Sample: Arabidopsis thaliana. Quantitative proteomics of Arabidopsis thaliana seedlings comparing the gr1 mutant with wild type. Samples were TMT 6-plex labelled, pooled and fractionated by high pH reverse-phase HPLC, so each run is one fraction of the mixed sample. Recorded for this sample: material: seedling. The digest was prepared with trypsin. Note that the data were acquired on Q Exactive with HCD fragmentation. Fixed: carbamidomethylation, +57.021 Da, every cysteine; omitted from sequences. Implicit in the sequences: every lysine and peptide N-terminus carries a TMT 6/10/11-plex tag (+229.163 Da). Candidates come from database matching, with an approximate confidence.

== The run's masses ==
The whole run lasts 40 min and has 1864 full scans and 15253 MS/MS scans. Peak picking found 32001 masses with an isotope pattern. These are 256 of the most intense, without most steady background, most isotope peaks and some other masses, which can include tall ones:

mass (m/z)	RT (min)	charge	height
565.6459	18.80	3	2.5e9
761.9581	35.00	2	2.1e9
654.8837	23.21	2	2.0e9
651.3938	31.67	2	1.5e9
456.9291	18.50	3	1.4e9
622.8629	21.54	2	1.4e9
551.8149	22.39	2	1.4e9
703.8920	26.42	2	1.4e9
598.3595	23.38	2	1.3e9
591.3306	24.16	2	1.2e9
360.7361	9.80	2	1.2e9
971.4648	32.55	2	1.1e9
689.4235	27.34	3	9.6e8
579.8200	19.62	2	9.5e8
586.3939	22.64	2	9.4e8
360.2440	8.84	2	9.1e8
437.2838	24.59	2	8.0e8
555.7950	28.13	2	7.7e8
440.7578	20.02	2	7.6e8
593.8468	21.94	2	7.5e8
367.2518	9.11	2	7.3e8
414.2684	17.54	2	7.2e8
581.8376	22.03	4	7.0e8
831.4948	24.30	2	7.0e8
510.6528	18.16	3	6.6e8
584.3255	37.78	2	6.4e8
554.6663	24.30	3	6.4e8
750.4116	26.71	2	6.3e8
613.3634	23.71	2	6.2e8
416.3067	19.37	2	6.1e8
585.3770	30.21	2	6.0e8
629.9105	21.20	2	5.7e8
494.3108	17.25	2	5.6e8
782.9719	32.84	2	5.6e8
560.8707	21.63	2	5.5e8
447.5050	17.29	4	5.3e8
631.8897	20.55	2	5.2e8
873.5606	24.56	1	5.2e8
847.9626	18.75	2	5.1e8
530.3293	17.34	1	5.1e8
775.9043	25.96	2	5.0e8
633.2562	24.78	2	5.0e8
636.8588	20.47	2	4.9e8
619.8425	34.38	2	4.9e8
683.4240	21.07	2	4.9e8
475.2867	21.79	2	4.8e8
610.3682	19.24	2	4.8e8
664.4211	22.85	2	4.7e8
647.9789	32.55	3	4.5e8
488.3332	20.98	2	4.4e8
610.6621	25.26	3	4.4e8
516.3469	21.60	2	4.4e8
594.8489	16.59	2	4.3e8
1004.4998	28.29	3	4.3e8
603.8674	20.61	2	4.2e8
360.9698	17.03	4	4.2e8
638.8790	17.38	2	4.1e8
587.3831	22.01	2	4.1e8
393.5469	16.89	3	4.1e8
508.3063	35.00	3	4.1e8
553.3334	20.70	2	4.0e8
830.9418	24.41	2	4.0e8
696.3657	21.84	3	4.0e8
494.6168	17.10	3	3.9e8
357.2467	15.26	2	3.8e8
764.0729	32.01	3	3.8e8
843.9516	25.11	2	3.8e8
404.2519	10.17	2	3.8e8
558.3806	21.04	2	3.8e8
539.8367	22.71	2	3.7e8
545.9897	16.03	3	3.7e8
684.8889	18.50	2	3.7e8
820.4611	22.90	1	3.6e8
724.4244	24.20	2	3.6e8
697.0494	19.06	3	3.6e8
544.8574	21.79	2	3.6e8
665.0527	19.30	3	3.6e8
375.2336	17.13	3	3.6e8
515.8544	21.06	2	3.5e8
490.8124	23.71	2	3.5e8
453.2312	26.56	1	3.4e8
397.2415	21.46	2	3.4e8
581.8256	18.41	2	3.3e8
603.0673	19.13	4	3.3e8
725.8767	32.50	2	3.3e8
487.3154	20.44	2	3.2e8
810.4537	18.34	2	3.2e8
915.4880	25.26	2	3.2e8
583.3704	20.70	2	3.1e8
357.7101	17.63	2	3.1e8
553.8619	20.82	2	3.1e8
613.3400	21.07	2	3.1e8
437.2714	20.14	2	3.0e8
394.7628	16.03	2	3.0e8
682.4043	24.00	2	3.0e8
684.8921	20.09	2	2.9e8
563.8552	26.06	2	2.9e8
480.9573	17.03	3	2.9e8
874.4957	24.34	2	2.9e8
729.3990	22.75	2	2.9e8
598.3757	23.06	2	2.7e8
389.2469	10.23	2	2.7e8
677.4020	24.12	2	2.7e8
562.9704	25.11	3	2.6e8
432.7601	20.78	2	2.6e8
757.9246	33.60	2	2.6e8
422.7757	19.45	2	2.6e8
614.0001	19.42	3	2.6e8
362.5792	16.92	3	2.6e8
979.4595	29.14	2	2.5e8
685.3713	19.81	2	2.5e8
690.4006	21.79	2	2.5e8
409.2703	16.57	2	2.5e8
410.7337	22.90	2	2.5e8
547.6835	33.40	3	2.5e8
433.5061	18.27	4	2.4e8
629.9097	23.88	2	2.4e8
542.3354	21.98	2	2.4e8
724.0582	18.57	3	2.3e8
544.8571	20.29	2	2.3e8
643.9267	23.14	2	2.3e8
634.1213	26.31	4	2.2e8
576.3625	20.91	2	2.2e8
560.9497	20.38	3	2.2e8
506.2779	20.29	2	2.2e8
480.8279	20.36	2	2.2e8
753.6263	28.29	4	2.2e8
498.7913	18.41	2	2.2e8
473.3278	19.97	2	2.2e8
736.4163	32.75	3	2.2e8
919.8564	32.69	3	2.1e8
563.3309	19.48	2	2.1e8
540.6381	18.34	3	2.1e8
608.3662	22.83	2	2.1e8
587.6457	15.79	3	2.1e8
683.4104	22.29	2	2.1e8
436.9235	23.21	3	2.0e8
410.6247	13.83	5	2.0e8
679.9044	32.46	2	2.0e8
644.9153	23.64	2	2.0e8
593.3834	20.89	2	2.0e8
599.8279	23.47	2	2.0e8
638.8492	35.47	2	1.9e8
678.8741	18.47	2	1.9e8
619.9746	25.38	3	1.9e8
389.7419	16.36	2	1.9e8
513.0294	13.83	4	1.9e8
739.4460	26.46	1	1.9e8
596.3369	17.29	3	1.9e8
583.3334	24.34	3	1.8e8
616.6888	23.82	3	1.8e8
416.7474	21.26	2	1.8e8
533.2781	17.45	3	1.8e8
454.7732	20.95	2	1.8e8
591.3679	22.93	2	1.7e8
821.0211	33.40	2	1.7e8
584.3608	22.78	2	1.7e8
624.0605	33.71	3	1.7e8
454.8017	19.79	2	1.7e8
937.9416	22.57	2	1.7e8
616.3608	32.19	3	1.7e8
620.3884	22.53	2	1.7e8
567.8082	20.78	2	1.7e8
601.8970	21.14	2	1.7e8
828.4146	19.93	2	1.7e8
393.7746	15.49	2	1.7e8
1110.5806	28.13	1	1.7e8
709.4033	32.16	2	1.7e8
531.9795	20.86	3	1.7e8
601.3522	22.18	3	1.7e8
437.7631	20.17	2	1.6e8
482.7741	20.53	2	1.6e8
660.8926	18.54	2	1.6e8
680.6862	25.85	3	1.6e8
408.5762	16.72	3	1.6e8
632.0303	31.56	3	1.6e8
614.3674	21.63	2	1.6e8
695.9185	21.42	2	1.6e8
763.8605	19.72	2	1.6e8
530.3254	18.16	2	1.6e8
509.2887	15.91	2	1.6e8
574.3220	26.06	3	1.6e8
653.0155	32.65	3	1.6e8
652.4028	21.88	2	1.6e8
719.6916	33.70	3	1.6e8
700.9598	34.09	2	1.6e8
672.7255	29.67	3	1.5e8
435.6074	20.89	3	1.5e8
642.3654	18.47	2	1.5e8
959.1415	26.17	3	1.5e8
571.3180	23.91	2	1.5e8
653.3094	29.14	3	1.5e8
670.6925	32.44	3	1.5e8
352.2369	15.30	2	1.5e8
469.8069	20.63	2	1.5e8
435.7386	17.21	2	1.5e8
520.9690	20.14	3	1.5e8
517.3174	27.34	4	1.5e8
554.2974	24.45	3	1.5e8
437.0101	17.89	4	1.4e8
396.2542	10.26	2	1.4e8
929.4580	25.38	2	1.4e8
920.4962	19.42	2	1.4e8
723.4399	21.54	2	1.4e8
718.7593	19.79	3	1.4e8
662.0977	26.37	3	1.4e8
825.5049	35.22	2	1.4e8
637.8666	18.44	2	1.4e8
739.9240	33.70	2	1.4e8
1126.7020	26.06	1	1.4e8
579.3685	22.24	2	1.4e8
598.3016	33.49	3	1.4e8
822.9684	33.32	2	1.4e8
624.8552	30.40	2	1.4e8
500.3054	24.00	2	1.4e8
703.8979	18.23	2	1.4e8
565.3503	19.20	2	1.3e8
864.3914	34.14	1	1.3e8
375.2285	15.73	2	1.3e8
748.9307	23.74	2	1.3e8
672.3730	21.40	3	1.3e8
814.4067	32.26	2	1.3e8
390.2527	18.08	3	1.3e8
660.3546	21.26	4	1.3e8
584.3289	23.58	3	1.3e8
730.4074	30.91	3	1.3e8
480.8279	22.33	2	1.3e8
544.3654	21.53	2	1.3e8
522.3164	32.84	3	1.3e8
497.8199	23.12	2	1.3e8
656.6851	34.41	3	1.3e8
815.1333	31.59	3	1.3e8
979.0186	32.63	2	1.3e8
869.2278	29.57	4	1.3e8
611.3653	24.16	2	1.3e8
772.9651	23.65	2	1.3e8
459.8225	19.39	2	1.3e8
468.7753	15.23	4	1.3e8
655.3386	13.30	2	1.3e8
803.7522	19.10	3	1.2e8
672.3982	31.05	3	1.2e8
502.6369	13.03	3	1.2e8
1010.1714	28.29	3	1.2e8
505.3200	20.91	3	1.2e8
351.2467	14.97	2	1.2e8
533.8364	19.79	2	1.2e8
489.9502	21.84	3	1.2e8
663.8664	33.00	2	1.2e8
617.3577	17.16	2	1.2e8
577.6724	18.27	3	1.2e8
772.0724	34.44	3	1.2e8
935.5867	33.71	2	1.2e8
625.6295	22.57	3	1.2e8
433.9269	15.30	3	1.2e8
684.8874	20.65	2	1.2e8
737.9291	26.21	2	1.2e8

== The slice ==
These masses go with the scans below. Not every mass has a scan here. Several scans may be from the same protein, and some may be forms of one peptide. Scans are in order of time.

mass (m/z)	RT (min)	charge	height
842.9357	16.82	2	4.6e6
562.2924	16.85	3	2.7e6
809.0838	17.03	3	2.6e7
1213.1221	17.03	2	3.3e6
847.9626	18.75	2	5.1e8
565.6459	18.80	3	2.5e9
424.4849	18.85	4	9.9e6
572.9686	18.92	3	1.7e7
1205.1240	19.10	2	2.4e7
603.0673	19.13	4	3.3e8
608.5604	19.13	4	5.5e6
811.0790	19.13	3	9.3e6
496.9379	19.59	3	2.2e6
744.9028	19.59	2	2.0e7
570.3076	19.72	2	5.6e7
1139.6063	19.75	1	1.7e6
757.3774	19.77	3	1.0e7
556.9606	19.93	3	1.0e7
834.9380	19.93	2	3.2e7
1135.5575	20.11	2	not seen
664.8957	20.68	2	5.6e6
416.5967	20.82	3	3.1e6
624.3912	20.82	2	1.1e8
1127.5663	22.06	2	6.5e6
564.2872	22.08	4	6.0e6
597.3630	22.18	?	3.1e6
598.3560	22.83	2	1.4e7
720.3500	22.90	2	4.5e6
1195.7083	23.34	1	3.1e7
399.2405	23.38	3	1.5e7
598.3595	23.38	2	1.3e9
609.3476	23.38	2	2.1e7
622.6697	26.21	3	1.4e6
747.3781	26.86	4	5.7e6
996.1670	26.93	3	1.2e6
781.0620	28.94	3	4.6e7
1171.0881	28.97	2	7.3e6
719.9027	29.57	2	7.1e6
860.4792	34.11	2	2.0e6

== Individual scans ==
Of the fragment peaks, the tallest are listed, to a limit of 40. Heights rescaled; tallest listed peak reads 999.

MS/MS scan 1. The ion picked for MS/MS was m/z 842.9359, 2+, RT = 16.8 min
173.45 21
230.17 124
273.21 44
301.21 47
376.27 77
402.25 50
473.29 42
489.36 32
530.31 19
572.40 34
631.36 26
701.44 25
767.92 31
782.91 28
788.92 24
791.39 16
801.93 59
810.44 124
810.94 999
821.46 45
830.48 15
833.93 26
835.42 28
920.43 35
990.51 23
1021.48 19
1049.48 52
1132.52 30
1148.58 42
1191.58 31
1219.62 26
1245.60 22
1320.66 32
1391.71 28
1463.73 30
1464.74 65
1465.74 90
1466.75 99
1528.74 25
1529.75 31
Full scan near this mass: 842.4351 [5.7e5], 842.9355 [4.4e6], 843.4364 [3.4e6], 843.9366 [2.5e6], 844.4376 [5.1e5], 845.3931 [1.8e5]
Marked peaks:
ion	m/z
whole tag	230.17
a1	273.21
b1	301.21
y1	376.27
b2	402.25
b3	473.29
y2	489.36
b4	530.31
y3-64	572.40
b5	631.36
y4-64	701.44
b6	791.39
precursor-64^2+	810.94
y5-64	830.48
precursor-18^2+	833.93
b7	920.43
y6-64	990.51
a8	1021.48
b8	1049.48
b9-64	1132.52
y8-64	1148.58
y9-64	1219.62
y10-64	1320.66
Proposed sequence: ATAGTCEEM(ox)IK
Estimated probability: 50%
Also possible: ATAGTCEEM(ox)LK (confidence 50%)
Mass alone cannot separate the I and L versions.

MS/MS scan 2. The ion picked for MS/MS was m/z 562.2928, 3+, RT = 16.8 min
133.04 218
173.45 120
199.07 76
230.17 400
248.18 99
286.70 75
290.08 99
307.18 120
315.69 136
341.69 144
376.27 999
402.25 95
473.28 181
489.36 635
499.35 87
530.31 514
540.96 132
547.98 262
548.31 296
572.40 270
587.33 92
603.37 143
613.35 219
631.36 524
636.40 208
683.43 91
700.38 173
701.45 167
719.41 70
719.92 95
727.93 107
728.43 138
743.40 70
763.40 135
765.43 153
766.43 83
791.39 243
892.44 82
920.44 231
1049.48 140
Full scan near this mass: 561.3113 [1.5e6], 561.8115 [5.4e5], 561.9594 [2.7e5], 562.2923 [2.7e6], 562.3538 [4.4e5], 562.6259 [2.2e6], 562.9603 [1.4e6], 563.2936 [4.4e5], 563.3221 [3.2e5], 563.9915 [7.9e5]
Marked peaks:
ion	m/z
C(cam) immonium	133.04
whole tag	230.17
internal CE	290.08
y1	376.27
b2	402.25
y2	489.36
b4	530.31
precursor-64^3+	540.96
y3-64	572.40
a5	603.37
b5-18	613.35
b5	631.36
y3	636.40
a6	763.40
y4	765.43
b6	791.39
a7	892.44
b7	920.44
b8	1049.48
Proposed sequence: ATAGTCEEM(ox)IK
Estimated probability: 50%
Also possible: ATAGTCEEM(ox)LK (confidence 50%)
Mass alone cannot separate the I and L versions.

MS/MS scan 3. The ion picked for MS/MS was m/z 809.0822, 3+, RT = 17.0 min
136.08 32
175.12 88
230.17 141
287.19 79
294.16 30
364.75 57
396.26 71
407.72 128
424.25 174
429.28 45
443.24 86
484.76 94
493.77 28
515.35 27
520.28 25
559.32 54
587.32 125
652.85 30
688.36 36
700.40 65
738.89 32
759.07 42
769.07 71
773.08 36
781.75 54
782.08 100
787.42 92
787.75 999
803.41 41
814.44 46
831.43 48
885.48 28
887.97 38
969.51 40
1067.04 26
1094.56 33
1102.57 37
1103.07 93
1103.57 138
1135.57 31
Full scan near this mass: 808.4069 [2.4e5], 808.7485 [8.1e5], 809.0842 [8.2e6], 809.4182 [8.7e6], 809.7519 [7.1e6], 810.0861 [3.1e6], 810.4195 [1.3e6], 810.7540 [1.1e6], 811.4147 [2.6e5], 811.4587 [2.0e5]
Marked peaks:
ion	m/z
Y immonium	136.08
y1	175.12
whole tag	230.17
b1	287.19
b3^2+	294.16
a2	396.26
b5^2+	407.72
b2	424.25
b6^2+	443.24
b7-18^2+	484.76
b7^2+	493.77
y2-17	515.35
b8-18^2+	520.28
a3	559.32
b3	587.32
b4	700.40
precursor-64^3+	787.75
precursor-17^3+	803.41
b5	814.44
b6	885.48
b7-17	969.51
Proposed sequence: GHYLNATAGTCEEM(ox)IKR
Estimated probability: 50%
Also possible: GHYLNATAGTCEEM(ox)LKR (confidence 50%)
Mass alone cannot separate the I and L versions.

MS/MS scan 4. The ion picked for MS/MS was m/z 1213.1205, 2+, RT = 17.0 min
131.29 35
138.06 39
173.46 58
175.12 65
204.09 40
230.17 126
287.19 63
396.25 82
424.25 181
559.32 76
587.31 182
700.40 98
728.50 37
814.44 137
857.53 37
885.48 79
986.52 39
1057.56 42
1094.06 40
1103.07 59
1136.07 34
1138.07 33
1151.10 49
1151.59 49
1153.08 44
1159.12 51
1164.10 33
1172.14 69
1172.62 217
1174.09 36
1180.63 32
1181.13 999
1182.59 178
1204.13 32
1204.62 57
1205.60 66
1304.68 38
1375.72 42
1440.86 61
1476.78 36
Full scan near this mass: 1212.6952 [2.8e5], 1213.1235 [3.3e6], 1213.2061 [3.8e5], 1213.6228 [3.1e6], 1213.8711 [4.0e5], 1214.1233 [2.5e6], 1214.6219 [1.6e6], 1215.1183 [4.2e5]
Marked peaks:
ion	m/z
y1	175.12
whole tag	230.17
b1	287.19
a2	396.25
b2	424.25
a3	559.32
b3	587.31
b4	700.40
y4-64	728.50
b5	814.44
b6	885.48
b7	986.52
b8	1057.56
y9-64	1304.68
y10-64	1375.72
Proposed sequence: GHYLNATAGTCEEM(ox)IKR
Estimated probability: 50%
Also possible: GHYLNATAGTCEEM(ox)LKR (confidence 50%)
Mass alone cannot separate the I and L versions.

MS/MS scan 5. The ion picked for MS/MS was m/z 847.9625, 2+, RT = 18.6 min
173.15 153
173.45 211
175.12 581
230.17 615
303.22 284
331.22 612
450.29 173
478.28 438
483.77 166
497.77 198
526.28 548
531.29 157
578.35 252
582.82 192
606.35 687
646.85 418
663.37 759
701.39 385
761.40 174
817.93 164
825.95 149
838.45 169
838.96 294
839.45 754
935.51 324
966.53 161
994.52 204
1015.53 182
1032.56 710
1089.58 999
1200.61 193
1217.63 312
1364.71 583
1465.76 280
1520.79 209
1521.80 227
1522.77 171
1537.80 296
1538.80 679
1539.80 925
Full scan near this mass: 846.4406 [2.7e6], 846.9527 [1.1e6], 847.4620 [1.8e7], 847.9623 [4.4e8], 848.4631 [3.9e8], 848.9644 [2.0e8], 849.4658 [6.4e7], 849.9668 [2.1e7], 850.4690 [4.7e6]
Marked peaks:
ion	m/z
y1	175.12
whole tag	230.17
a1	303.22
b1	331.22
a2	450.29
b2	478.28
b7^2+	497.77
b8^2+	526.28
y4	531.29
a3	578.35
b9^2+	582.82
b3	606.35
b10^2+	646.85
b4	663.37
y6	701.39
y7	838.45
precursor-18^2+	838.96
precursor-17^2+	839.45
y8	935.51
a7	966.53
b7	994.52
y9-17	1015.53
y9	1032.56
y10	1089.58
y11-17	1200.61
y11	1217.63
y12	1364.71
b12	1520.79
b12 isotope	1521.80
Proposed sequence: TFQGPPHGIQVER
Estimated probability: 99%
Also possible: none

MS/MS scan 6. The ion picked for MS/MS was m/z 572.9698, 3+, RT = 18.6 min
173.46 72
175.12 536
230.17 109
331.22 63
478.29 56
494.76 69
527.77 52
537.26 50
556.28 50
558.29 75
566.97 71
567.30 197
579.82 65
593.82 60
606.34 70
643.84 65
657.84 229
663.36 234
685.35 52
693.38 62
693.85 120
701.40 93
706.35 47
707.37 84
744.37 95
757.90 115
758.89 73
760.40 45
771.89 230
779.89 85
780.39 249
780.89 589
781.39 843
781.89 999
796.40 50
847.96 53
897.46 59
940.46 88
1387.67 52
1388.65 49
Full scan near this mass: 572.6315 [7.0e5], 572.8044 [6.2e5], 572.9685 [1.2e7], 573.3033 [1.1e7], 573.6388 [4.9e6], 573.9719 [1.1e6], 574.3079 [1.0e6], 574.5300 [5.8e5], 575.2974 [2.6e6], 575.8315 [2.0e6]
Marked peaks: -
Proposed sequence: not identified

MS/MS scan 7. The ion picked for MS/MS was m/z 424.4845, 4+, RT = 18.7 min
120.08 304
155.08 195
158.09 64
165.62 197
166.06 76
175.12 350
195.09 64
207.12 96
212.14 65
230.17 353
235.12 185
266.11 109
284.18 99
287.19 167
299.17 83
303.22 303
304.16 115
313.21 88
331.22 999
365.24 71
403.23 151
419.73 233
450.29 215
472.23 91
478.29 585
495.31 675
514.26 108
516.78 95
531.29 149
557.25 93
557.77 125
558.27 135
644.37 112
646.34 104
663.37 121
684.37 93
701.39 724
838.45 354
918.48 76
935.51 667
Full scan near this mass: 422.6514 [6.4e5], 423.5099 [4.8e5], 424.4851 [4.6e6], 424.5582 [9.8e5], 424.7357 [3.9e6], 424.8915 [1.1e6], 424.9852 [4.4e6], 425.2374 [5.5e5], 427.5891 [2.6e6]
Same neutral mass as scan 5, in a different charge state and at about the same time. The peaks in common include scan 5's b1, b2, b4, y1, y4, y6, y7 and y8.
Marked peaks:
ion	m/z
F immonium	120.08
internal GP	155.08
y1-17	158.09
y1	175.12
internal HG	195.09
internal PH-28	207.12
whole tag	230.17
internal PH	235.12
internal GIQ	299.17
a1	303.22
y2	304.16
b1	331.22
y3	403.23
y7^2+	419.73
a2	450.29
b2	478.29
y4-17	514.26
y9^2+	516.78
y4	531.29
y5	644.37
b4-17	646.34
b4	663.37
y6-17	684.37
y6	701.39
y7	838.45
y8-17	918.48
y8	935.51
Proposed sequence: TFQGPPHGIQVER
Estimated probability: 99%
Also possible: none

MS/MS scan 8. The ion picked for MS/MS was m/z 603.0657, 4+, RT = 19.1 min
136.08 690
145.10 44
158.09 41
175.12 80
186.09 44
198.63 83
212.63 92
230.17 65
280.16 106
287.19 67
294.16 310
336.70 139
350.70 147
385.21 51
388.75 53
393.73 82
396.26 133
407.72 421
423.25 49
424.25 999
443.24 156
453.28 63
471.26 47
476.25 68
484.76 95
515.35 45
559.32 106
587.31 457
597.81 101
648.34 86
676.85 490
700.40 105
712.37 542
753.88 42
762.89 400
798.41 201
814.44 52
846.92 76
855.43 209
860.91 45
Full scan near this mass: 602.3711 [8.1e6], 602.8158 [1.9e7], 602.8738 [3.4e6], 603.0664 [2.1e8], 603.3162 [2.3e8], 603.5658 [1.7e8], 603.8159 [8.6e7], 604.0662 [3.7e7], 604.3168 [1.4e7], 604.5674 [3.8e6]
Marked peaks:
ion	m/z
Y immonium	136.08
y1-17	158.09
y1	175.12
internal NA	186.09
b2^2+	212.63
whole tag	230.17
b1	287.19
b3^2+	294.16
b4^2+	350.70
y4^2+	388.75
a2	396.26
b5^2+	407.72
b2	424.25
b6^2+	443.24
y5^2+	453.28
b7-18^2+	484.76
y2-17	515.35
a3	559.32
b3	587.31
y7^2+	597.81
y8^2+	648.34
y9^2+	676.85
b4	700.40
y10^2+	712.37
y11-18^2+	753.88
y11^2+	762.89
y12^2+	798.41
b5	814.44
y13-17^2+	846.92
y13^2+	855.43
Proposed sequence: GHYLNATAGTCEEMIKR
Estimated probability: 50%
Also possible: GHYLNATAGTCEEMLKR (confidence 50%)
Mass alone cannot separate the I and L versions.

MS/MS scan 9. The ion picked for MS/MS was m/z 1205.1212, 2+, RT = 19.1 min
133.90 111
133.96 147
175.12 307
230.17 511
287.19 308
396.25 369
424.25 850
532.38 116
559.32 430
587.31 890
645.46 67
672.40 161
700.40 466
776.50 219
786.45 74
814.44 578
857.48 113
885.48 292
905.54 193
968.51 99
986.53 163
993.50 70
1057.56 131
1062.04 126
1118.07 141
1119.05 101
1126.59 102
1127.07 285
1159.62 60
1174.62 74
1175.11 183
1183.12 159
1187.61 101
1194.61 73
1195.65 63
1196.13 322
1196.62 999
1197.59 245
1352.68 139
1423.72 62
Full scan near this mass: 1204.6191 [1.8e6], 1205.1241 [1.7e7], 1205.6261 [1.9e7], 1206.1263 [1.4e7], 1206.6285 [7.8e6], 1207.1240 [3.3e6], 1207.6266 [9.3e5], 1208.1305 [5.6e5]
Marked peaks:
ion	m/z
y1	175.12
whole tag	230.17
b1	287.19
a2	396.25
b2	424.25
y2	532.38
a3	559.32
b3	587.31
y3	645.46
a4	672.40
b4	700.40
y4	776.50
a5	786.45
b5	814.44
a6	857.48
b6	885.48
y5	905.54
b7-18	968.51
b7	986.53
y15^2+	993.50
b8	1057.56
y16^2+	1062.04
b16^2+	1118.07
y7	1194.61
precursor-17^2+	1196.62
y9	1352.68
y10	1423.72
Proposed sequence: GHYLNATAGTCEEMIKR
Estimated probability: 50%
Also possible: GHYLNATAGTCEEMLKR (confidence 50%)
Mass alone cannot separate the I and L versions.

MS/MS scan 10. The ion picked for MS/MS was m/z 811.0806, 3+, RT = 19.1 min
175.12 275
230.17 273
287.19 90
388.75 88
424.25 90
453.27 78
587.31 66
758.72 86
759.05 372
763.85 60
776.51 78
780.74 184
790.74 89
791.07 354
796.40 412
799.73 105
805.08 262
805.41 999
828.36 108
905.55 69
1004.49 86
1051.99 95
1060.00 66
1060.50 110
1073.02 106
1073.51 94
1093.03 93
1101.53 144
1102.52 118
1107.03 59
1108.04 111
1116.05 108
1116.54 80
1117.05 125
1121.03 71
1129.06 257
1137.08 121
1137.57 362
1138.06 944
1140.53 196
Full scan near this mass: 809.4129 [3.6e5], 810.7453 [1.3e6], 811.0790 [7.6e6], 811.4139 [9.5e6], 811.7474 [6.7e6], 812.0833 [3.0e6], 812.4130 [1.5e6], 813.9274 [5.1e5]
Marked peaks:
ion	m/z
y1	175.12
whole tag	230.17
b1	287.19
y4^2+	388.75
b2	424.25
y5^2+	453.27
b3	587.31
b12^2+	763.85
precursor-18^3+	805.08
precursor-17^3+	805.41
b13^2+	828.36
y5	905.55
y15^2+	1004.49
y16^2+	1073.02
b16^2+	1129.06
Proposed sequence: GHYLNATAGTCEEMIKR and a sodium ion in place of a proton (+21.982 Da), position not fixed by the fragments
Estimated probability: 20%
Also possible: GHYLNATAGTCEEMLKR with a sodium ion in place of a proton (+21.982 Da); the site is not settled (confidence 20%)
Mass alone cannot separate the I and L versions.

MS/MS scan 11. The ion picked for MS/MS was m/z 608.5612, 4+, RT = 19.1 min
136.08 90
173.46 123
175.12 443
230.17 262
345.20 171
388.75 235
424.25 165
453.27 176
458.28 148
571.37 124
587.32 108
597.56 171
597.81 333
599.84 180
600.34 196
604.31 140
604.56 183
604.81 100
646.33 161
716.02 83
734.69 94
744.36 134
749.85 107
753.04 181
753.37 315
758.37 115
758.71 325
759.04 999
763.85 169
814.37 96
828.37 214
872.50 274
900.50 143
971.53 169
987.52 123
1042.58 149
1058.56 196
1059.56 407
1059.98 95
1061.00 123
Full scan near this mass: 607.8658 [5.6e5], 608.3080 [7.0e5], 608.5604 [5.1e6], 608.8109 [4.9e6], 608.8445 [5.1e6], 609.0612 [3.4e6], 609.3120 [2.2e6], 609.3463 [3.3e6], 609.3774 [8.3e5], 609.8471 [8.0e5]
Marked peaks:
ion	m/z
Y immonium	136.08
y1	175.12
whole tag	230.17
y4^2+	388.75
b2	424.25
y5^2+	453.27
b3	587.32
precursor-17^4+	604.31
b16^3+	753.04
b16^3+ isotope	753.37
b12^2+	763.85
b13^2+	828.37
Proposed sequence: GHYLNATAGTCEEMIKR with a sodium ion in place of a proton (+21.982 Da) (unlocalised)
Estimated probability: 20%
Also possible: GHYLNATAGTCEEMLKR + a sodium ion in place of a proton (+21.982 Da) (site open) (confidence 20%)
Mass alone cannot separate the I and L versions.

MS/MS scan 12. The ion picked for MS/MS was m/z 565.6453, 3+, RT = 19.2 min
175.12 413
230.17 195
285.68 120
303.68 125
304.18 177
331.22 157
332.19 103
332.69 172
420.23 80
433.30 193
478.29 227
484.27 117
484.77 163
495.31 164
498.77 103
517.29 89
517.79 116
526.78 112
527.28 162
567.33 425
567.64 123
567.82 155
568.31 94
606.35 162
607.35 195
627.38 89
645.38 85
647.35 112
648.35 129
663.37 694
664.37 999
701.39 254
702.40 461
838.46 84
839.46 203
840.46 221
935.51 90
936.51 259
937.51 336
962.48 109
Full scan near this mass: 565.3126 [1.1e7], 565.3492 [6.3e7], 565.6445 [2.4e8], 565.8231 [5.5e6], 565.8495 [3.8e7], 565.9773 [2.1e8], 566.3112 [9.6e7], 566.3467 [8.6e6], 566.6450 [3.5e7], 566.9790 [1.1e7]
Same neutral mass as scan 5, at another charge. Recurring here: scan 5's b1, b2, b3, b4, y1, y6, y7 and y8.
Marked peaks:
ion	m/z
y1	175.12
whole tag	230.17
b1	331.22
b2	478.29
b3	606.35
b4	663.37
y6	701.39
y7	838.46
b6-18	839.46
y8	935.51
Proposed sequence: TFQGPPHGIQVER
Estimated probability: 99%
Also possible: none

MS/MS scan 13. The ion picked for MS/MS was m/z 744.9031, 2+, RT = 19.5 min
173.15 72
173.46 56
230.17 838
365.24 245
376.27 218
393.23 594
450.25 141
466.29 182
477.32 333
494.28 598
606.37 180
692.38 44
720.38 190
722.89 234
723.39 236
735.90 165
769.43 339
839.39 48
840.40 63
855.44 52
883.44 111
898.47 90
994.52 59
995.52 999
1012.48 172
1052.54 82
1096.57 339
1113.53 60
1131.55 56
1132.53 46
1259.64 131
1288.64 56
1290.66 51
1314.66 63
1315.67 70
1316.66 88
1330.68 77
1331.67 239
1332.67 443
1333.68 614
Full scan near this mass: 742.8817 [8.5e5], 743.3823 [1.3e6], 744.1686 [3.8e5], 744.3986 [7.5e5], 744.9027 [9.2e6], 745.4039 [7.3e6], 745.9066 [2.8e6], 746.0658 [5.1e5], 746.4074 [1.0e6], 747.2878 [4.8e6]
Marked peaks:
ion	m/z
whole tag	230.17
a1	365.24
y1	376.27
b1	393.23
a2	466.29
y2	477.32
b2	494.28
y3	606.37
a4	692.38
b4	720.38
precursor-18^2+	735.90
y4	769.43
a5	855.44
b5	883.44
y5	898.47
y6	995.52
b6	1012.48
y7	1096.57
b7	1113.53
Proposed sequence: YTPEYETK
Estimated probability: 99%
Also possible: none

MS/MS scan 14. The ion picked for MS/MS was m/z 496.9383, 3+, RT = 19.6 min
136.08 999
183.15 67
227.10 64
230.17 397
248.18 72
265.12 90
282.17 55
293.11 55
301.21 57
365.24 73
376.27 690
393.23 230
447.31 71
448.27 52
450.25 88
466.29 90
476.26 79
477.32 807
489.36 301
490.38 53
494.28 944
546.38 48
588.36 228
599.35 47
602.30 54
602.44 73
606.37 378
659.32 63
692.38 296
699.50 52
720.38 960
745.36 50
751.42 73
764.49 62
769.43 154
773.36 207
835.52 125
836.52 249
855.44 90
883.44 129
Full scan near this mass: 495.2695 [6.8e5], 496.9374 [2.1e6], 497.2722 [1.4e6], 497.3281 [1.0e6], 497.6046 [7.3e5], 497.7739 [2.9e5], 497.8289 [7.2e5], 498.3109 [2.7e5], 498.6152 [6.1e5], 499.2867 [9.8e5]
The same neutral mass as scan 13, at another charge and at about the same time. Shared peaks include that scan's b1, b2, b4, b5, y1, y2, y3 and y4.
Marked peaks:
ion	m/z
Y immonium	136.08
internal PE	227.10
whole tag	230.17
internal EY-28	265.12
internal EY	293.11
a1	365.24
y1	376.27
b1	393.23
a2	466.29
y2	477.32
b2	494.28
y3-18	588.36
y3	606.37
a4	692.38
b4	720.38
y4-18	751.42
y4	769.43
a5	855.44
b5	883.44
Proposed sequence: YTPEYETK
Estimated probability: 99%
Also possible: none

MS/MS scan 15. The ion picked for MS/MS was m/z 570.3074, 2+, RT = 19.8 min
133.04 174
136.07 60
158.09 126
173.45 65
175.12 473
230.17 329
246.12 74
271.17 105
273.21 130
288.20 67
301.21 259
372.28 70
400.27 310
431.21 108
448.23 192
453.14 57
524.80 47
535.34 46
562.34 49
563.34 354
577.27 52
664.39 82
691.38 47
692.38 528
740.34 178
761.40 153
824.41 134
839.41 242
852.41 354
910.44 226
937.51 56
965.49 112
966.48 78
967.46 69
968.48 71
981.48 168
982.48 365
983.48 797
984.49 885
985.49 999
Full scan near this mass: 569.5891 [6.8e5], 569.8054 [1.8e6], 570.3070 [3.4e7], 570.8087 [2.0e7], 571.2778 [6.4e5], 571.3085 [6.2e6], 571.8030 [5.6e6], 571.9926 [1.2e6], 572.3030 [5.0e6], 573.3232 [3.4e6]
Marked peaks:
ion	m/z
C(cam) immonium	133.04
Y immonium	136.07
y1-17	158.09
y1	175.12
whole tag	230.17
y2-17	271.17
a1	273.21
y2	288.20
b1	301.21
a2	372.28
b2	400.27
y3-17	431.21
y3	448.23
internal YEC	453.14
a3	535.34
b3	563.34
y4	577.27
a4	664.39
b4	692.38
y5	740.34
a5	824.41
y6	839.41
b5	852.41
a6	937.51
b6	965.49
Proposed sequence: AVYECLR
Estimated probability: 99%
Also possible: none

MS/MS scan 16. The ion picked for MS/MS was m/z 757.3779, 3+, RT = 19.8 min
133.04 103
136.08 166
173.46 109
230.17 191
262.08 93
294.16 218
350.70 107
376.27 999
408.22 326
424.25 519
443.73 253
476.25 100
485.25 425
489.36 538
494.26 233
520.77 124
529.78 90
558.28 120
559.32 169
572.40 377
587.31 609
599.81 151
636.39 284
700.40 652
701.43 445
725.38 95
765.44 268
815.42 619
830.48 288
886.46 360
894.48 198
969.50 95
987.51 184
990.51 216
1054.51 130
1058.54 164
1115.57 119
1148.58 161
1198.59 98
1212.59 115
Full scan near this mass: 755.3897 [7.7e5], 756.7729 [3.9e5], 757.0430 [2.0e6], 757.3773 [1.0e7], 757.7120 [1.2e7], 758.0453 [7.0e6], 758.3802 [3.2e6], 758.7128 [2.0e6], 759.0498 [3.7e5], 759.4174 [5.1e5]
Marked peaks:
ion	m/z
C(cam) immonium	133.04
Y immonium	136.08
whole tag	230.17
internal TC	262.08
b3^2+	294.16
b4^2+	350.70
y1	376.27
b5^2+	408.22
b2	424.25
b6^2+	443.73
b7-18^2+	485.25
y2	489.36
b7^2+	494.26
b8-18^2+	520.77
b8^2+	529.78
b9^2+	558.28
a3	559.32
y3-64	572.40
b3	587.31
b10-18^2+	599.81
y3	636.39
b4	700.40
y4	765.44
b5	815.42
y5-64	830.48
b6	886.46
y5	894.48
b7-18	969.50
b7	987.51
y6-64	990.51
y6	1054.51
b8	1058.54
b9	1115.57
y8-64	1148.58
Proposed sequence: GHYLN(deam)ATAGTCEEM(ox)IK
Estimated probability: 50%
Also possible: GHYLN(deam)ATAGTCEEM(ox)LK (confidence 50%)
Mass alone cannot separate the I and L versions.

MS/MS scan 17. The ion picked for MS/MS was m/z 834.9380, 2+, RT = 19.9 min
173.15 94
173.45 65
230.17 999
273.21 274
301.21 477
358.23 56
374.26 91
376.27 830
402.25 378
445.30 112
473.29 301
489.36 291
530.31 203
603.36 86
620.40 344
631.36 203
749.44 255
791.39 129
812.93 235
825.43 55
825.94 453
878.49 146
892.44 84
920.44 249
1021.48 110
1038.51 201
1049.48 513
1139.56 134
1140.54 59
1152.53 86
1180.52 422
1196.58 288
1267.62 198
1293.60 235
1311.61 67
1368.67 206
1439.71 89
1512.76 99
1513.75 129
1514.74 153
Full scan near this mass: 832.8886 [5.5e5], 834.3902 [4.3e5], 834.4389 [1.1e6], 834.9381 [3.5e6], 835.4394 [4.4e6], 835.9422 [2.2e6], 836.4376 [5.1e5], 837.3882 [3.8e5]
Marked peaks:
ion	m/z
whole tag	230.17
a1	273.21
b1	301.21
a2	374.26
y1	376.27
b2	402.25
a3	445.30
b3	473.29
y2	489.36
b4	530.31
a5	603.36
y3	620.40
b5	631.36
y4	749.44
b6	791.39
precursor-18^2+	825.94
y5	878.49
a7	892.44
b7	920.44
y6-17	1021.48
y6	1038.51
b8	1049.48
y7	1139.56
b9	1180.52
y8	1196.58
y9	1267.62
b10	1293.60
y10	1368.67
Proposed sequence: ATAGTCEEMIK
Estimated probability: 50%
Also possible: ATAGTCEEMLK (confidence 50%)
Mass alone cannot separate the I and L versions.

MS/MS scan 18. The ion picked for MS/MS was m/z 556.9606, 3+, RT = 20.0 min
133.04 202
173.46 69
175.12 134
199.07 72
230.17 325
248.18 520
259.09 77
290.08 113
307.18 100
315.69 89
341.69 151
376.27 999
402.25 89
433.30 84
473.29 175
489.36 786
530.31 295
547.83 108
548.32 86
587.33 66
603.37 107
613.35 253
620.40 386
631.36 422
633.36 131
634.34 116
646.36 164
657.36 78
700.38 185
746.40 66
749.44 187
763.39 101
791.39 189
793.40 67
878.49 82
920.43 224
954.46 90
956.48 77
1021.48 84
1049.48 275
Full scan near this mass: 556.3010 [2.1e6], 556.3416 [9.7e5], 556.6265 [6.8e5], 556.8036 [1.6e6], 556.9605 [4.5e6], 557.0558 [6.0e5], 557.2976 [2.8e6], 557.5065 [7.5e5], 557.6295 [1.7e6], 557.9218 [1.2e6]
Marked peaks:
ion	m/z
C(cam) immonium	133.04
whole tag	230.17
internal EE	259.09
internal CE	290.08
y1	376.27
b2	402.25
b3	473.29
y2	489.36
b4	530.31
a5	603.37
b5-18	613.35
y3	620.40
b5	631.36
y4	749.44
b6	791.39
y5	878.49
b7	920.43
a8	1021.48
b8	1049.48
Proposed sequence: ATAGTCEEMIK
Estimated probability: 50%
Also possible: ATAGTCEEMLK (confidence 50%)
Mass alone cannot separate the I and L versions.

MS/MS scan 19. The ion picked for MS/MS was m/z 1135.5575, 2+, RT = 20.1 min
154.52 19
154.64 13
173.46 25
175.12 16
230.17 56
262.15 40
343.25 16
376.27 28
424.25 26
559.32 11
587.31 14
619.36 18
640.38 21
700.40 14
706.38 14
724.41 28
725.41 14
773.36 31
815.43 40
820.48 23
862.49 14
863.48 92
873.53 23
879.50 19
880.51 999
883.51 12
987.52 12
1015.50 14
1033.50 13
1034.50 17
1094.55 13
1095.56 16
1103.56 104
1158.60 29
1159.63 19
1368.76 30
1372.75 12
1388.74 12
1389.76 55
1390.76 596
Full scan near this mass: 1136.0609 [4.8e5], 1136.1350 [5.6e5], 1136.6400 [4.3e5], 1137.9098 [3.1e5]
Marked peaks:
ion	m/z
whole tag	230.17
y1	376.27
b2	424.25
a3	559.32
b3	587.31
y3-17	619.36
b4	700.40
b5	815.43
b7	987.52
precursor-64^2+	1103.56
Proposed sequence: GHYLN(deam)ATAGTCEEM(ox)IK
Estimated probability: 30%
Also possible: GHYLN(deam)ATAGTCEEM(ox)LK (confidence 30%)
Mass alone cannot separate the I and L versions.

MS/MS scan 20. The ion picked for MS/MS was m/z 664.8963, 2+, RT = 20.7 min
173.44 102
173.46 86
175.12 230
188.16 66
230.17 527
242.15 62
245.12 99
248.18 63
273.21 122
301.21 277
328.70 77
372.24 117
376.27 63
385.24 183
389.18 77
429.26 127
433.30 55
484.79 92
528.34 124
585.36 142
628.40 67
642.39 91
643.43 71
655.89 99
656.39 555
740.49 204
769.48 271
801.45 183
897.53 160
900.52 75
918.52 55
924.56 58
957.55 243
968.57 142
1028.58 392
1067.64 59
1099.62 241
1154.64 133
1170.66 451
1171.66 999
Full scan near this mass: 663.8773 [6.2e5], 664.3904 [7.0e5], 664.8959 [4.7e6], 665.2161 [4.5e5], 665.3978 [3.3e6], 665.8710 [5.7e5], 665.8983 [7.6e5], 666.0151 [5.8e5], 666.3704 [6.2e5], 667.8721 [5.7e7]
Marked peaks:
ion	m/z
y1	175.12
whole tag	230.17
internal LQ	242.15
y2-17	245.12
a1	273.21
b1	301.21
b2	372.24
b3	429.26
b4	528.34
b5	585.36
a6	628.40
precursor-18^2+	655.89
b6	656.39
b7	769.48
y8	801.45
b8	897.53
y9	900.52
y10	957.55
b9	968.57
y11	1028.58
b10	1067.64
Proposed sequence: AAGVGALQAVSR
Estimated probability: 99%
Also possible: none

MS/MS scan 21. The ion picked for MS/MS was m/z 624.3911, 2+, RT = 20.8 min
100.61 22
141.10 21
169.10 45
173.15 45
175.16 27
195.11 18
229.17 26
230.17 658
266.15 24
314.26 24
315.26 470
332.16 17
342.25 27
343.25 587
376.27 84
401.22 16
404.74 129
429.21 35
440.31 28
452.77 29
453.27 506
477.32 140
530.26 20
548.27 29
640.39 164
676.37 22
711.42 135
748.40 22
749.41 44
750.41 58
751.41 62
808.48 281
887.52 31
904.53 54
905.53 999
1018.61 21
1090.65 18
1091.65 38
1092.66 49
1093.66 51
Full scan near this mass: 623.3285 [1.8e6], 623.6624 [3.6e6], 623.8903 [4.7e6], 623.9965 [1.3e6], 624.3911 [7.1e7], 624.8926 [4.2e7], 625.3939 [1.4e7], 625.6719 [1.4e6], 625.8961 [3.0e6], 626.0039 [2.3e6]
Marked peaks:
ion	m/z
internal PA-28	141.10
internal PA	169.10
internal PP	195.11
whole tag	230.17
internal PPA	266.15
a1	315.26
internal PAY	332.16
b1	343.25
y1	376.27
y5^2+	404.74
internal PPAY	429.21
b2	440.31
y6^2+	453.27
y2	477.32
internal PPAYT	530.26
y3	640.39
y4	711.42
y5	808.48
y6-18	887.52
y6	905.53
Proposed sequence: IPPAYTK
Estimated probability: 99%
Also possible: none

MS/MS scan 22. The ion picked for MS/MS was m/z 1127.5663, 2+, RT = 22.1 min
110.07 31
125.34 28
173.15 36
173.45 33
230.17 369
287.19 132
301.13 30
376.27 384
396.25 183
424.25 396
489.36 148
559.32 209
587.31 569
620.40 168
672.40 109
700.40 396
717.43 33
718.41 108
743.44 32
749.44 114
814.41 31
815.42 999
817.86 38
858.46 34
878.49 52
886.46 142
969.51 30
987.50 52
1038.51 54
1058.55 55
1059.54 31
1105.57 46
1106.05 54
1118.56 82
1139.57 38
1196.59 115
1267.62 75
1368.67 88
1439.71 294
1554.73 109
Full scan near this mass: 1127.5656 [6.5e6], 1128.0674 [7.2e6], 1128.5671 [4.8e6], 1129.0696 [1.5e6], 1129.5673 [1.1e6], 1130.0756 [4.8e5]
Marked peaks:
ion	m/z
H immonium	110.07
whole tag	230.17
b1	287.19
internal HY	301.13
y1	376.27
a2	396.25
b2	424.25
y2	489.36
a3	559.32
b3	587.31
y3	620.40
a4	672.40
b4	700.40
y4	749.44
b5	815.42
b13^2+	817.86
y5	878.49
b6	886.46
b7-18	969.51
b7	987.50
y6	1038.51
b8	1058.55
precursor-18^2+	1118.56
y7	1139.57
y8	1196.59
y9	1267.62
y10	1368.67
y11	1439.71
y12	1554.73
Proposed sequence: GHYLN(deam)ATAGTCEEMIK
Estimated probability: 50%
Also possible: GHYLN(deam)ATAGTCEEMLK (confidence 50%)
Mass alone cannot separate the I and L versions.

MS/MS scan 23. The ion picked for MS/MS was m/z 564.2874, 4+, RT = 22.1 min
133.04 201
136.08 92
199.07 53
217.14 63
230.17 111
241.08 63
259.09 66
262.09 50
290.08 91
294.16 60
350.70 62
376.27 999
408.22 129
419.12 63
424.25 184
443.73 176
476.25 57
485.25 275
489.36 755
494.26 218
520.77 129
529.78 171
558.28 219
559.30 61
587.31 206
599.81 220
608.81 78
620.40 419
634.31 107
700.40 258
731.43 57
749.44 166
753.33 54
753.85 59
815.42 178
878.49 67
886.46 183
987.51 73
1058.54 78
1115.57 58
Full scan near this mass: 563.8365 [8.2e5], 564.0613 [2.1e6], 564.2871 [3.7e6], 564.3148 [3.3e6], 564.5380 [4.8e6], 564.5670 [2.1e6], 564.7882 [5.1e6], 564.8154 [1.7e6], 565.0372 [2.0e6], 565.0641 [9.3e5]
Marked peaks:
ion	m/z
C(cam) immonium	133.04
Y immonium	136.08
whole tag	230.17
internal EE-18	241.08
internal EE	259.09
internal TC	262.09
internal CE	290.08
b3^2+	294.16
b4^2+	350.70
y1	376.27
b5^2+	408.22
internal CEE	419.12
b2	424.25
b6^2+	443.73
b7-18^2+	485.25
y2	489.36
b7^2+	494.26
b8-18^2+	520.77
b8^2+	529.78
b9^2+	558.28
b3	587.31
b10-18^2+	599.81
b10^2+	608.81
y3	620.40
y9^2+	634.31
b4	700.40
y4-18	731.43
y4	749.44
b5	815.42
y5	878.49
b6	886.46
b7	987.51
b8	1058.54
b9	1115.57
Proposed sequence: GHYLN(deam)ATAGTCEEMIK
Estimated probability: 50%
Also possible: GHYLN(deam)ATAGTCEEMLK (confidence 50%)
Mass alone cannot separate the I and L versions.

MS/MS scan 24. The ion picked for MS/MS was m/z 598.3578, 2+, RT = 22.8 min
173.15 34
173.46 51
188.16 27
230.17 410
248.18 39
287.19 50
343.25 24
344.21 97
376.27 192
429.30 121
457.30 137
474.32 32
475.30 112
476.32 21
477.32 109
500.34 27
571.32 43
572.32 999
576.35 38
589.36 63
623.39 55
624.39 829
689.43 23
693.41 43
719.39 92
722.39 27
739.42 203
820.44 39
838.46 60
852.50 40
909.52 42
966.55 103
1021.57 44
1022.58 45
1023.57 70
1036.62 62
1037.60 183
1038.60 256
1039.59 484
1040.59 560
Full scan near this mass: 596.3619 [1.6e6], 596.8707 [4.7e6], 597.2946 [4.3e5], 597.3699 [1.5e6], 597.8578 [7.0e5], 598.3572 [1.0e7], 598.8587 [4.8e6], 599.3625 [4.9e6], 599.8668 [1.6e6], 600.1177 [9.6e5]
Marked peaks:
ion	m/z
whole tag	230.17
b1	287.19
b2	344.21
y1	376.27
a3	429.30
b3	457.30
y2	477.32
b4	572.32
precursor-18^2+	589.36
y3	624.39
b5	719.39
y4-17	722.39
y4	739.42
b6	820.44
y5	852.50
y6	909.52
Proposed sequence: GGLDFTK
Estimated probability: 99%
Also possible: none

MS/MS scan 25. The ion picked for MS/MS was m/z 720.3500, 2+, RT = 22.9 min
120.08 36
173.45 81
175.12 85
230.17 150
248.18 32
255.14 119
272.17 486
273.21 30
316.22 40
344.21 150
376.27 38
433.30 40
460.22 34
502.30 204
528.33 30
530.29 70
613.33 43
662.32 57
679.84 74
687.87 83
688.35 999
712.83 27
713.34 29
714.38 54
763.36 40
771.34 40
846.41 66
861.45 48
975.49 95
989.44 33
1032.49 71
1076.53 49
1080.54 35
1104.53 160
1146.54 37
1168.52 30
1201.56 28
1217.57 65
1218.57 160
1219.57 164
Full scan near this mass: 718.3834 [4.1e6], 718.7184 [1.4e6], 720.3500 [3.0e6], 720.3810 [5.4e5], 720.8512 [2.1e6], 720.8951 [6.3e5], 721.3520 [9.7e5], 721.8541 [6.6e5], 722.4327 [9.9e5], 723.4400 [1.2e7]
Marked peaks:
ion	m/z
F immonium	120.08
y1	175.12
whole tag	230.17
y2-17	255.14
y2	272.17
a1	316.22
b1	344.21
a2	502.30
b2	530.29
b3-64	613.33
y5	662.32
precursor-64^2+	688.35
b4-64	714.38
y7-64	846.41
b6-64	975.49
y8-64	1032.49
b7-64	1104.53
b7	1168.52
Proposed sequence: NWM(ox)TFNEPR
Estimated probability: 99%
Also possible: none

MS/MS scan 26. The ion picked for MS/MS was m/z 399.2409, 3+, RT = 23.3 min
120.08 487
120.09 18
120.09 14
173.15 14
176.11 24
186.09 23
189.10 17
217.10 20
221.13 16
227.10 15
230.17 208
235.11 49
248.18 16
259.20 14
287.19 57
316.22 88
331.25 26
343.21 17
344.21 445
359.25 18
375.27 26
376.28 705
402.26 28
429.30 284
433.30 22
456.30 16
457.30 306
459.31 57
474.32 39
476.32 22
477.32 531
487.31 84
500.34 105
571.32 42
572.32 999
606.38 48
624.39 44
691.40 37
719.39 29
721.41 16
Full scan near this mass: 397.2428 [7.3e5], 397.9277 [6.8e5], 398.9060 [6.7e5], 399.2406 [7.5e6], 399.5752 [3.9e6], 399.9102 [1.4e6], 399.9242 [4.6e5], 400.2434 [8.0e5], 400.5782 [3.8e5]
The same neutral mass as scan 24, at another charge and at about the same time. The peaks in common include scan 24's b1, b2, b3, b4, b5, y1, y2 and y3.
Marked peaks:
ion	m/z
F immonium	120.08
whole tag	230.17
a1	259.20
b1	287.19
a2	316.22
b2	344.21
y1-17	359.25
y1	376.28
a3	429.30
b3	457.30
y2-18	459.31
y2	477.32
b4	572.32
y3-18	606.38
y3	624.39
a5	691.40
b5	719.39
y4-18	721.41
Proposed sequence: GGLDFTK
Estimated probability: 99%
Also possible: none

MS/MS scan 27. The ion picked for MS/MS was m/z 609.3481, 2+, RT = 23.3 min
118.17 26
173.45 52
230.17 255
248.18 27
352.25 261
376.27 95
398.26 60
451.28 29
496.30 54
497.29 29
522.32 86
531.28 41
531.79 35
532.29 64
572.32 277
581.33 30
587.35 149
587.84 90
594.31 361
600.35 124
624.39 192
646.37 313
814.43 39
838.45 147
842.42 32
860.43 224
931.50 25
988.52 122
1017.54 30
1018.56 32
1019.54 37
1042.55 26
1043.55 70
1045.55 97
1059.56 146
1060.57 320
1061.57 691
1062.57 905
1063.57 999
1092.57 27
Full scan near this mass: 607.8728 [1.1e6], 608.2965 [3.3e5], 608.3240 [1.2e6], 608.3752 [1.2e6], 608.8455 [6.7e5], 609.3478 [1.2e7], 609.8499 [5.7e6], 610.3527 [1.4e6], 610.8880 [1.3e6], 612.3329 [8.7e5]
Marked peaks:
ion	m/z
whole tag	230.17
y1	376.27
b4	594.31
y3	624.39
a6	814.43
b6	842.42
y6	931.50
Proposed sequence: GGLDFTK and a sodium ion in place of a proton (+21.982 Da), position not fixed by the fragments
Estimated probability: 30%
Also possible: none

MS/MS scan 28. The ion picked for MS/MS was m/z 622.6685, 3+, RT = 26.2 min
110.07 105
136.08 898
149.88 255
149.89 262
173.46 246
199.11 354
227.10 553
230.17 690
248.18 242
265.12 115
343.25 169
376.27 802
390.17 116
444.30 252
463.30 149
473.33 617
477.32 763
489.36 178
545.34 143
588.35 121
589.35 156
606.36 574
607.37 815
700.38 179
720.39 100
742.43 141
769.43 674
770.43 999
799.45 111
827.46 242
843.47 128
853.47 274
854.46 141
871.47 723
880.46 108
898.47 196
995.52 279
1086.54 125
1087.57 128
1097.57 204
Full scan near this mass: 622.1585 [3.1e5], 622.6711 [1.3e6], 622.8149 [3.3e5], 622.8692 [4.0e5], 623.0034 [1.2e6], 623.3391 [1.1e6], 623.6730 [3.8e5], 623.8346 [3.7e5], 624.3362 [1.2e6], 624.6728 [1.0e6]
Relative to scan 14, this peptide measures about 377.19 Da heavier. Recurring here: scan 14's y1, y2, y3 and y4. Moved by the same mass: that scan's b1 to 770.43 (b4 here), b2 to 871.47 (b5 here), b4 to 1097.57 (b7 here).
Marked peaks:
ion	m/z
Y immonium	136.08
internal TP	199.11
internal PE	227.10
whole tag	230.17
internal TY	265.12
b1	343.25
y1	376.27
internal PEY	390.17
b2	444.30
y2	477.32
y3-18	588.35
b3-18	589.35
y3	606.36
b3	607.37
a4	742.43
y4	769.43
b4	770.43
b5-18	853.47
b5	871.47
y5-18	880.46
y5	898.47
y6	995.52
b7	1097.57
Proposed sequence: LTYYTPEYETK
Estimated probability: 99%
Also possible: none

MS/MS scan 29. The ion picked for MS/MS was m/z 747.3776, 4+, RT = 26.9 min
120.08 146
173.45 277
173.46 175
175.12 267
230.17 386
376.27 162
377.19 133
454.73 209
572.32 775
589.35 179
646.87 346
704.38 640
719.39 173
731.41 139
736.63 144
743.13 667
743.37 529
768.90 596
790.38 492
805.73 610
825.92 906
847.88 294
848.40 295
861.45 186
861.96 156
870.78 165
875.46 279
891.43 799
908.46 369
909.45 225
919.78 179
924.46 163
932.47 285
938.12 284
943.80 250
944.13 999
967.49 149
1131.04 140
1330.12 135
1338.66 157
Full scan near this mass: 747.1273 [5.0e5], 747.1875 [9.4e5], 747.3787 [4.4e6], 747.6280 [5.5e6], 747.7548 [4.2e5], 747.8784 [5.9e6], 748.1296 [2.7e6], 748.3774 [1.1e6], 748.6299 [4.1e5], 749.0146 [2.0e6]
Marked peaks:
ion	m/z
F immonium	120.08
y1	175.12
whole tag	230.17
y6^2+	454.73
b4	572.32
b7^2+	589.35
b8^2+	646.87
b9^2+	704.38
b5	719.39
precursor-17^4+	743.13
b10^2+	768.90
y12^2+	790.38
y17^3+	805.73
b11^2+	825.92
y13^2+	847.88
b12^2+	875.46
y6-17	891.43
y6	908.46
b13^2+	932.47
b20^3+	938.12
b14-17^2+	967.49
Proposed sequence: GGLDFTKDDENVNSQPFM(ox)RWR
Estimated probability: 95%
Also possible: none

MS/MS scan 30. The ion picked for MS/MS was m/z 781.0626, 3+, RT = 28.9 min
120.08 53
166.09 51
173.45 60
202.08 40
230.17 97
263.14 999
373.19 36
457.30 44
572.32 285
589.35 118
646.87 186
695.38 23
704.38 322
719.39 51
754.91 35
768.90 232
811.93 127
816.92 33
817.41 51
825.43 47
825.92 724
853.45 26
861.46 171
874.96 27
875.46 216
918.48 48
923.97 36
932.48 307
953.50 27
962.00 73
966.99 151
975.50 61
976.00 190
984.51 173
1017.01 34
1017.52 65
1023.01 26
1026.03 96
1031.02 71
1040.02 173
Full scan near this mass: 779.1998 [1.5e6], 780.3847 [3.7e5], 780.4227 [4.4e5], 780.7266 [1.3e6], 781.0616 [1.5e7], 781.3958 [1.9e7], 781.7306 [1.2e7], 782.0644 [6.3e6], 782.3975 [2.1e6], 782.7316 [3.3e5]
Compared with scan 24, the neutral mass is about 1145.46 Da heavier. The peaks in common include scan 24's b3, b4 and b5.
Marked peaks:
ion	m/z
F immonium	120.08
y1	166.09
internal NS	202.08
whole tag	230.17
y2	263.14
y3-18	373.19
b3	457.30
b4	572.32
b7^2+	589.35
b8^2+	646.87
b9-18^2+	695.38
b9^2+	704.38
b5	719.39
b10^2+	768.90
b11-18^2+	816.92
b11-17^2+	817.41
b11^2+	825.92
b12^2+	875.46
b13-17^2+	923.97
b13^2+	932.48
b14-18^2+	966.99
b14^2+	976.00
b15-18^2+	1031.02
b15^2+	1040.02
Proposed sequence: GGLDFTKDDENVNSQPF
Estimated probability: 99%
Also possible: none

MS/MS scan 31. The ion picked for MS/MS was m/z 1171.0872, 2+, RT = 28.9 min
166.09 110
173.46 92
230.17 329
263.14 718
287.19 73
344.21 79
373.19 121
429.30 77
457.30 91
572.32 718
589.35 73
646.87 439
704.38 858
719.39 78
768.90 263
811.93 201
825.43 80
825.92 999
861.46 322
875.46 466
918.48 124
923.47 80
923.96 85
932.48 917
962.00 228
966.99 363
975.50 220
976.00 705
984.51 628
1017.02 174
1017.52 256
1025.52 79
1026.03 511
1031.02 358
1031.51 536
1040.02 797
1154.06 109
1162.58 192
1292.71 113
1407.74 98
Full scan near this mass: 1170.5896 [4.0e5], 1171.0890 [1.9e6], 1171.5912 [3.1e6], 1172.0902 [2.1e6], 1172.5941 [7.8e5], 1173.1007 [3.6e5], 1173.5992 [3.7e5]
Same neutral mass as scan 30, at another charge and at about the same time. Shared peaks include that scan's b10^2+, b11^2+, b12^2+, b13^2+, b14^2+, b15^2+, y1 and y2.
Marked peaks:
ion	m/z
y1	166.09
whole tag	230.17
y2	263.14
b1	287.19
b2	344.21
y3-18	373.19
a3	429.30
b3	457.30
b4	572.32
b8^2+	646.87
b9^2+	704.38
b5	719.39
b10^2+	768.90
b11^2+	825.92
b12^2+	875.46
b13-18^2+	923.47
b13-17^2+	923.96
b13^2+	932.48
b14-18^2+	966.99
b14^2+	976.00
b15-18^2+	1031.02
b15-17^2+	1031.51
b15^2+	1040.02
precursor-17^2+	1162.58
b9	1407.74
Proposed sequence: GGLDFTKDDENVNSQPF
Estimated probability: 99%
Also possible: none

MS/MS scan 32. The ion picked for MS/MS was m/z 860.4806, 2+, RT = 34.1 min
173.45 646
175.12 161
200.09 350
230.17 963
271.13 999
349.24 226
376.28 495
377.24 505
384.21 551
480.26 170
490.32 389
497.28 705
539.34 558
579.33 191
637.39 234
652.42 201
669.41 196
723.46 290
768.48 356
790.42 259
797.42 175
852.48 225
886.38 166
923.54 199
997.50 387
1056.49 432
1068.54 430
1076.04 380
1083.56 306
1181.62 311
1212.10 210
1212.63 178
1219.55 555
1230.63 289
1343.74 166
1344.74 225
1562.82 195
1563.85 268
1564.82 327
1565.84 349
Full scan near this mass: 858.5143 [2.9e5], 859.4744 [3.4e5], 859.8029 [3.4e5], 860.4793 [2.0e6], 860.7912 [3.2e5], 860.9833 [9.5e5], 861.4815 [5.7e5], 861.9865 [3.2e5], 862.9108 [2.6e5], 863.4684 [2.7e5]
Marked peaks:
ion	m/z
whole tag	230.17
a1	349.24
y1	376.28
b1	377.24
b2	490.32
y2	539.34
b3	637.39
y3	652.42
y4	723.46
b4	797.42
y6	923.54
b6	997.50
b7	1068.54
y7	1083.56
b8	1181.62
y8-18	1212.63
y8	1230.63
y9	1343.74
y9 isotope	1344.74
Proposed sequence: FLFCAEAIYK
Estimated probability: 99%
Also possible: none

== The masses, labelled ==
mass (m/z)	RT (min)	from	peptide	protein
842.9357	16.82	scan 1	ATAGTCEEM(ox)IK (I or L uncertain)	rbcL (or a close relative)
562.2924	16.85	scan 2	ATAGTCEEM(ox)IK (I or L uncertain)	rbcL (or a close relative)
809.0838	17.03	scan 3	GHYLNATAGTCEEM(ox)IKR (I or L uncertain)	rbcL (or a close relative)
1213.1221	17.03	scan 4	GHYLNATAGTCEEM(ox)IKR (I or L uncertain)	rbcL (or a close relative)
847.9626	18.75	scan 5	TFQGPPHGIQVER	rbcL
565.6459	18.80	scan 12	TFQGPPHGIQVER	rbcL
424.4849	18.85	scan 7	TFQGPPHGIQVER	rbcL
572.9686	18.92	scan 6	not assigned	-
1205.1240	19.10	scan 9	GHYLNATAGTCEEMIKR (I or L uncertain)	rbcL (or a close relative)
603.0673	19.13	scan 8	GHYLNATAGTCEEMIKR (I or L uncertain)	rbcL (or a close relative)
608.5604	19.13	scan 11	GHYLNATAGTCEEMIKR plus a sodium ion in place of a proton (+21.982 Da), site not determined (only a guess)	rbcL (or a close relative), if the peptide is right
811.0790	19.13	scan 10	GHYLNATAGTCEEMIKR with a sodium ion in place of a proton (+21.982 Da); the site is not settled (only a guess)	rbcL (or a close relative), if the peptide is right
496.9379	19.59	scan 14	YTPEYETK	rbcL
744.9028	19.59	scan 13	YTPEYETK	rbcL
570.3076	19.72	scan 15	AVYECLR	rbcL (or a close relative)
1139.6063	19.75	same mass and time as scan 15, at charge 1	AVYECLR	rbcL (or a close relative)
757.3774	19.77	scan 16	GHYLN(deam)ATAGTCEEM(ox)IK (I or L uncertain)	rbcL (or a close relative)
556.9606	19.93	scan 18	ATAGTCEEMIK (I or L uncertain)	rbcL (or a close relative)
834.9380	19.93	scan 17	ATAGTCEEMIK (I or L uncertain)	rbcL (or a close relative)
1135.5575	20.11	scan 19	GHYLN(deam)ATAGTCEEM(ox)IK (only a guess)	rbcL (or a close relative), if the peptide is right
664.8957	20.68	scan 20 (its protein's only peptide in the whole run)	AAGVGALQAVSR	OEP162 (rests on one peptide)
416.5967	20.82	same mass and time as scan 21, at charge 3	IPPAYTK	rbcL
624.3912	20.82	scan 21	IPPAYTK	rbcL
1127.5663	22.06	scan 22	GHYLN(deam)ATAGTCEEMIK (I or L uncertain)	rbcL (or a close relative)
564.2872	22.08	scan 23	GHYLN(deam)ATAGTCEEMIK (I or L uncertain)	rbcL (or a close relative)
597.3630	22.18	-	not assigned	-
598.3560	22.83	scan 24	GGLDFTK	rbcL
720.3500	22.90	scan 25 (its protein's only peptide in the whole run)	NWM(ox)TFNEPR	BGLU44 (or a close relative) (rests on one peptide)
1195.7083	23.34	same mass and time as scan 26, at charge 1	GGLDFTK	rbcL
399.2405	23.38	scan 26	GGLDFTK	rbcL
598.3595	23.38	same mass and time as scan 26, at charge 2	GGLDFTK	rbcL
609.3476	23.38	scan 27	GGLDFTK and a sodium ion in place of a proton (+21.982 Da), position not fixed by the fragments (only a guess)	rbcL, if the peptide is right
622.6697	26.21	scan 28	LTYYTPEYETK	rbcL
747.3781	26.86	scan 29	GGLDFTKDDENVNSQPFM(ox)RWR	rbcL
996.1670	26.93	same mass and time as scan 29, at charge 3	GGLDFTKDDENVNSQPFM(ox)RWR	rbcL
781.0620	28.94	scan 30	GGLDFTKDDENVNSQPF	rbcL
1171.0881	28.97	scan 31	GGLDFTKDDENVNSQPF	rbcL
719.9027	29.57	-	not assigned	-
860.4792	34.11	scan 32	FLFCAEAIYK	rbcL

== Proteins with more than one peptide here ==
- Scans 1, 2, 3, 4, 5, 7, 8, 9, 12, 13, 14, 15, 16, 17, 18, 21, 22, 23, 24, 26, 28, 29, 30, 31 and 32: 12 peptides of Ribulose bisphosphate carboxylase large chain (rbcL, O03042). These scans cover residues 22-32, 140-159, 188-215, 218-227 and 237-253 of its 479 residues. 4 of the peptides could also come from a close relative. Scans 10, 11, 19 and 27 may belong here too.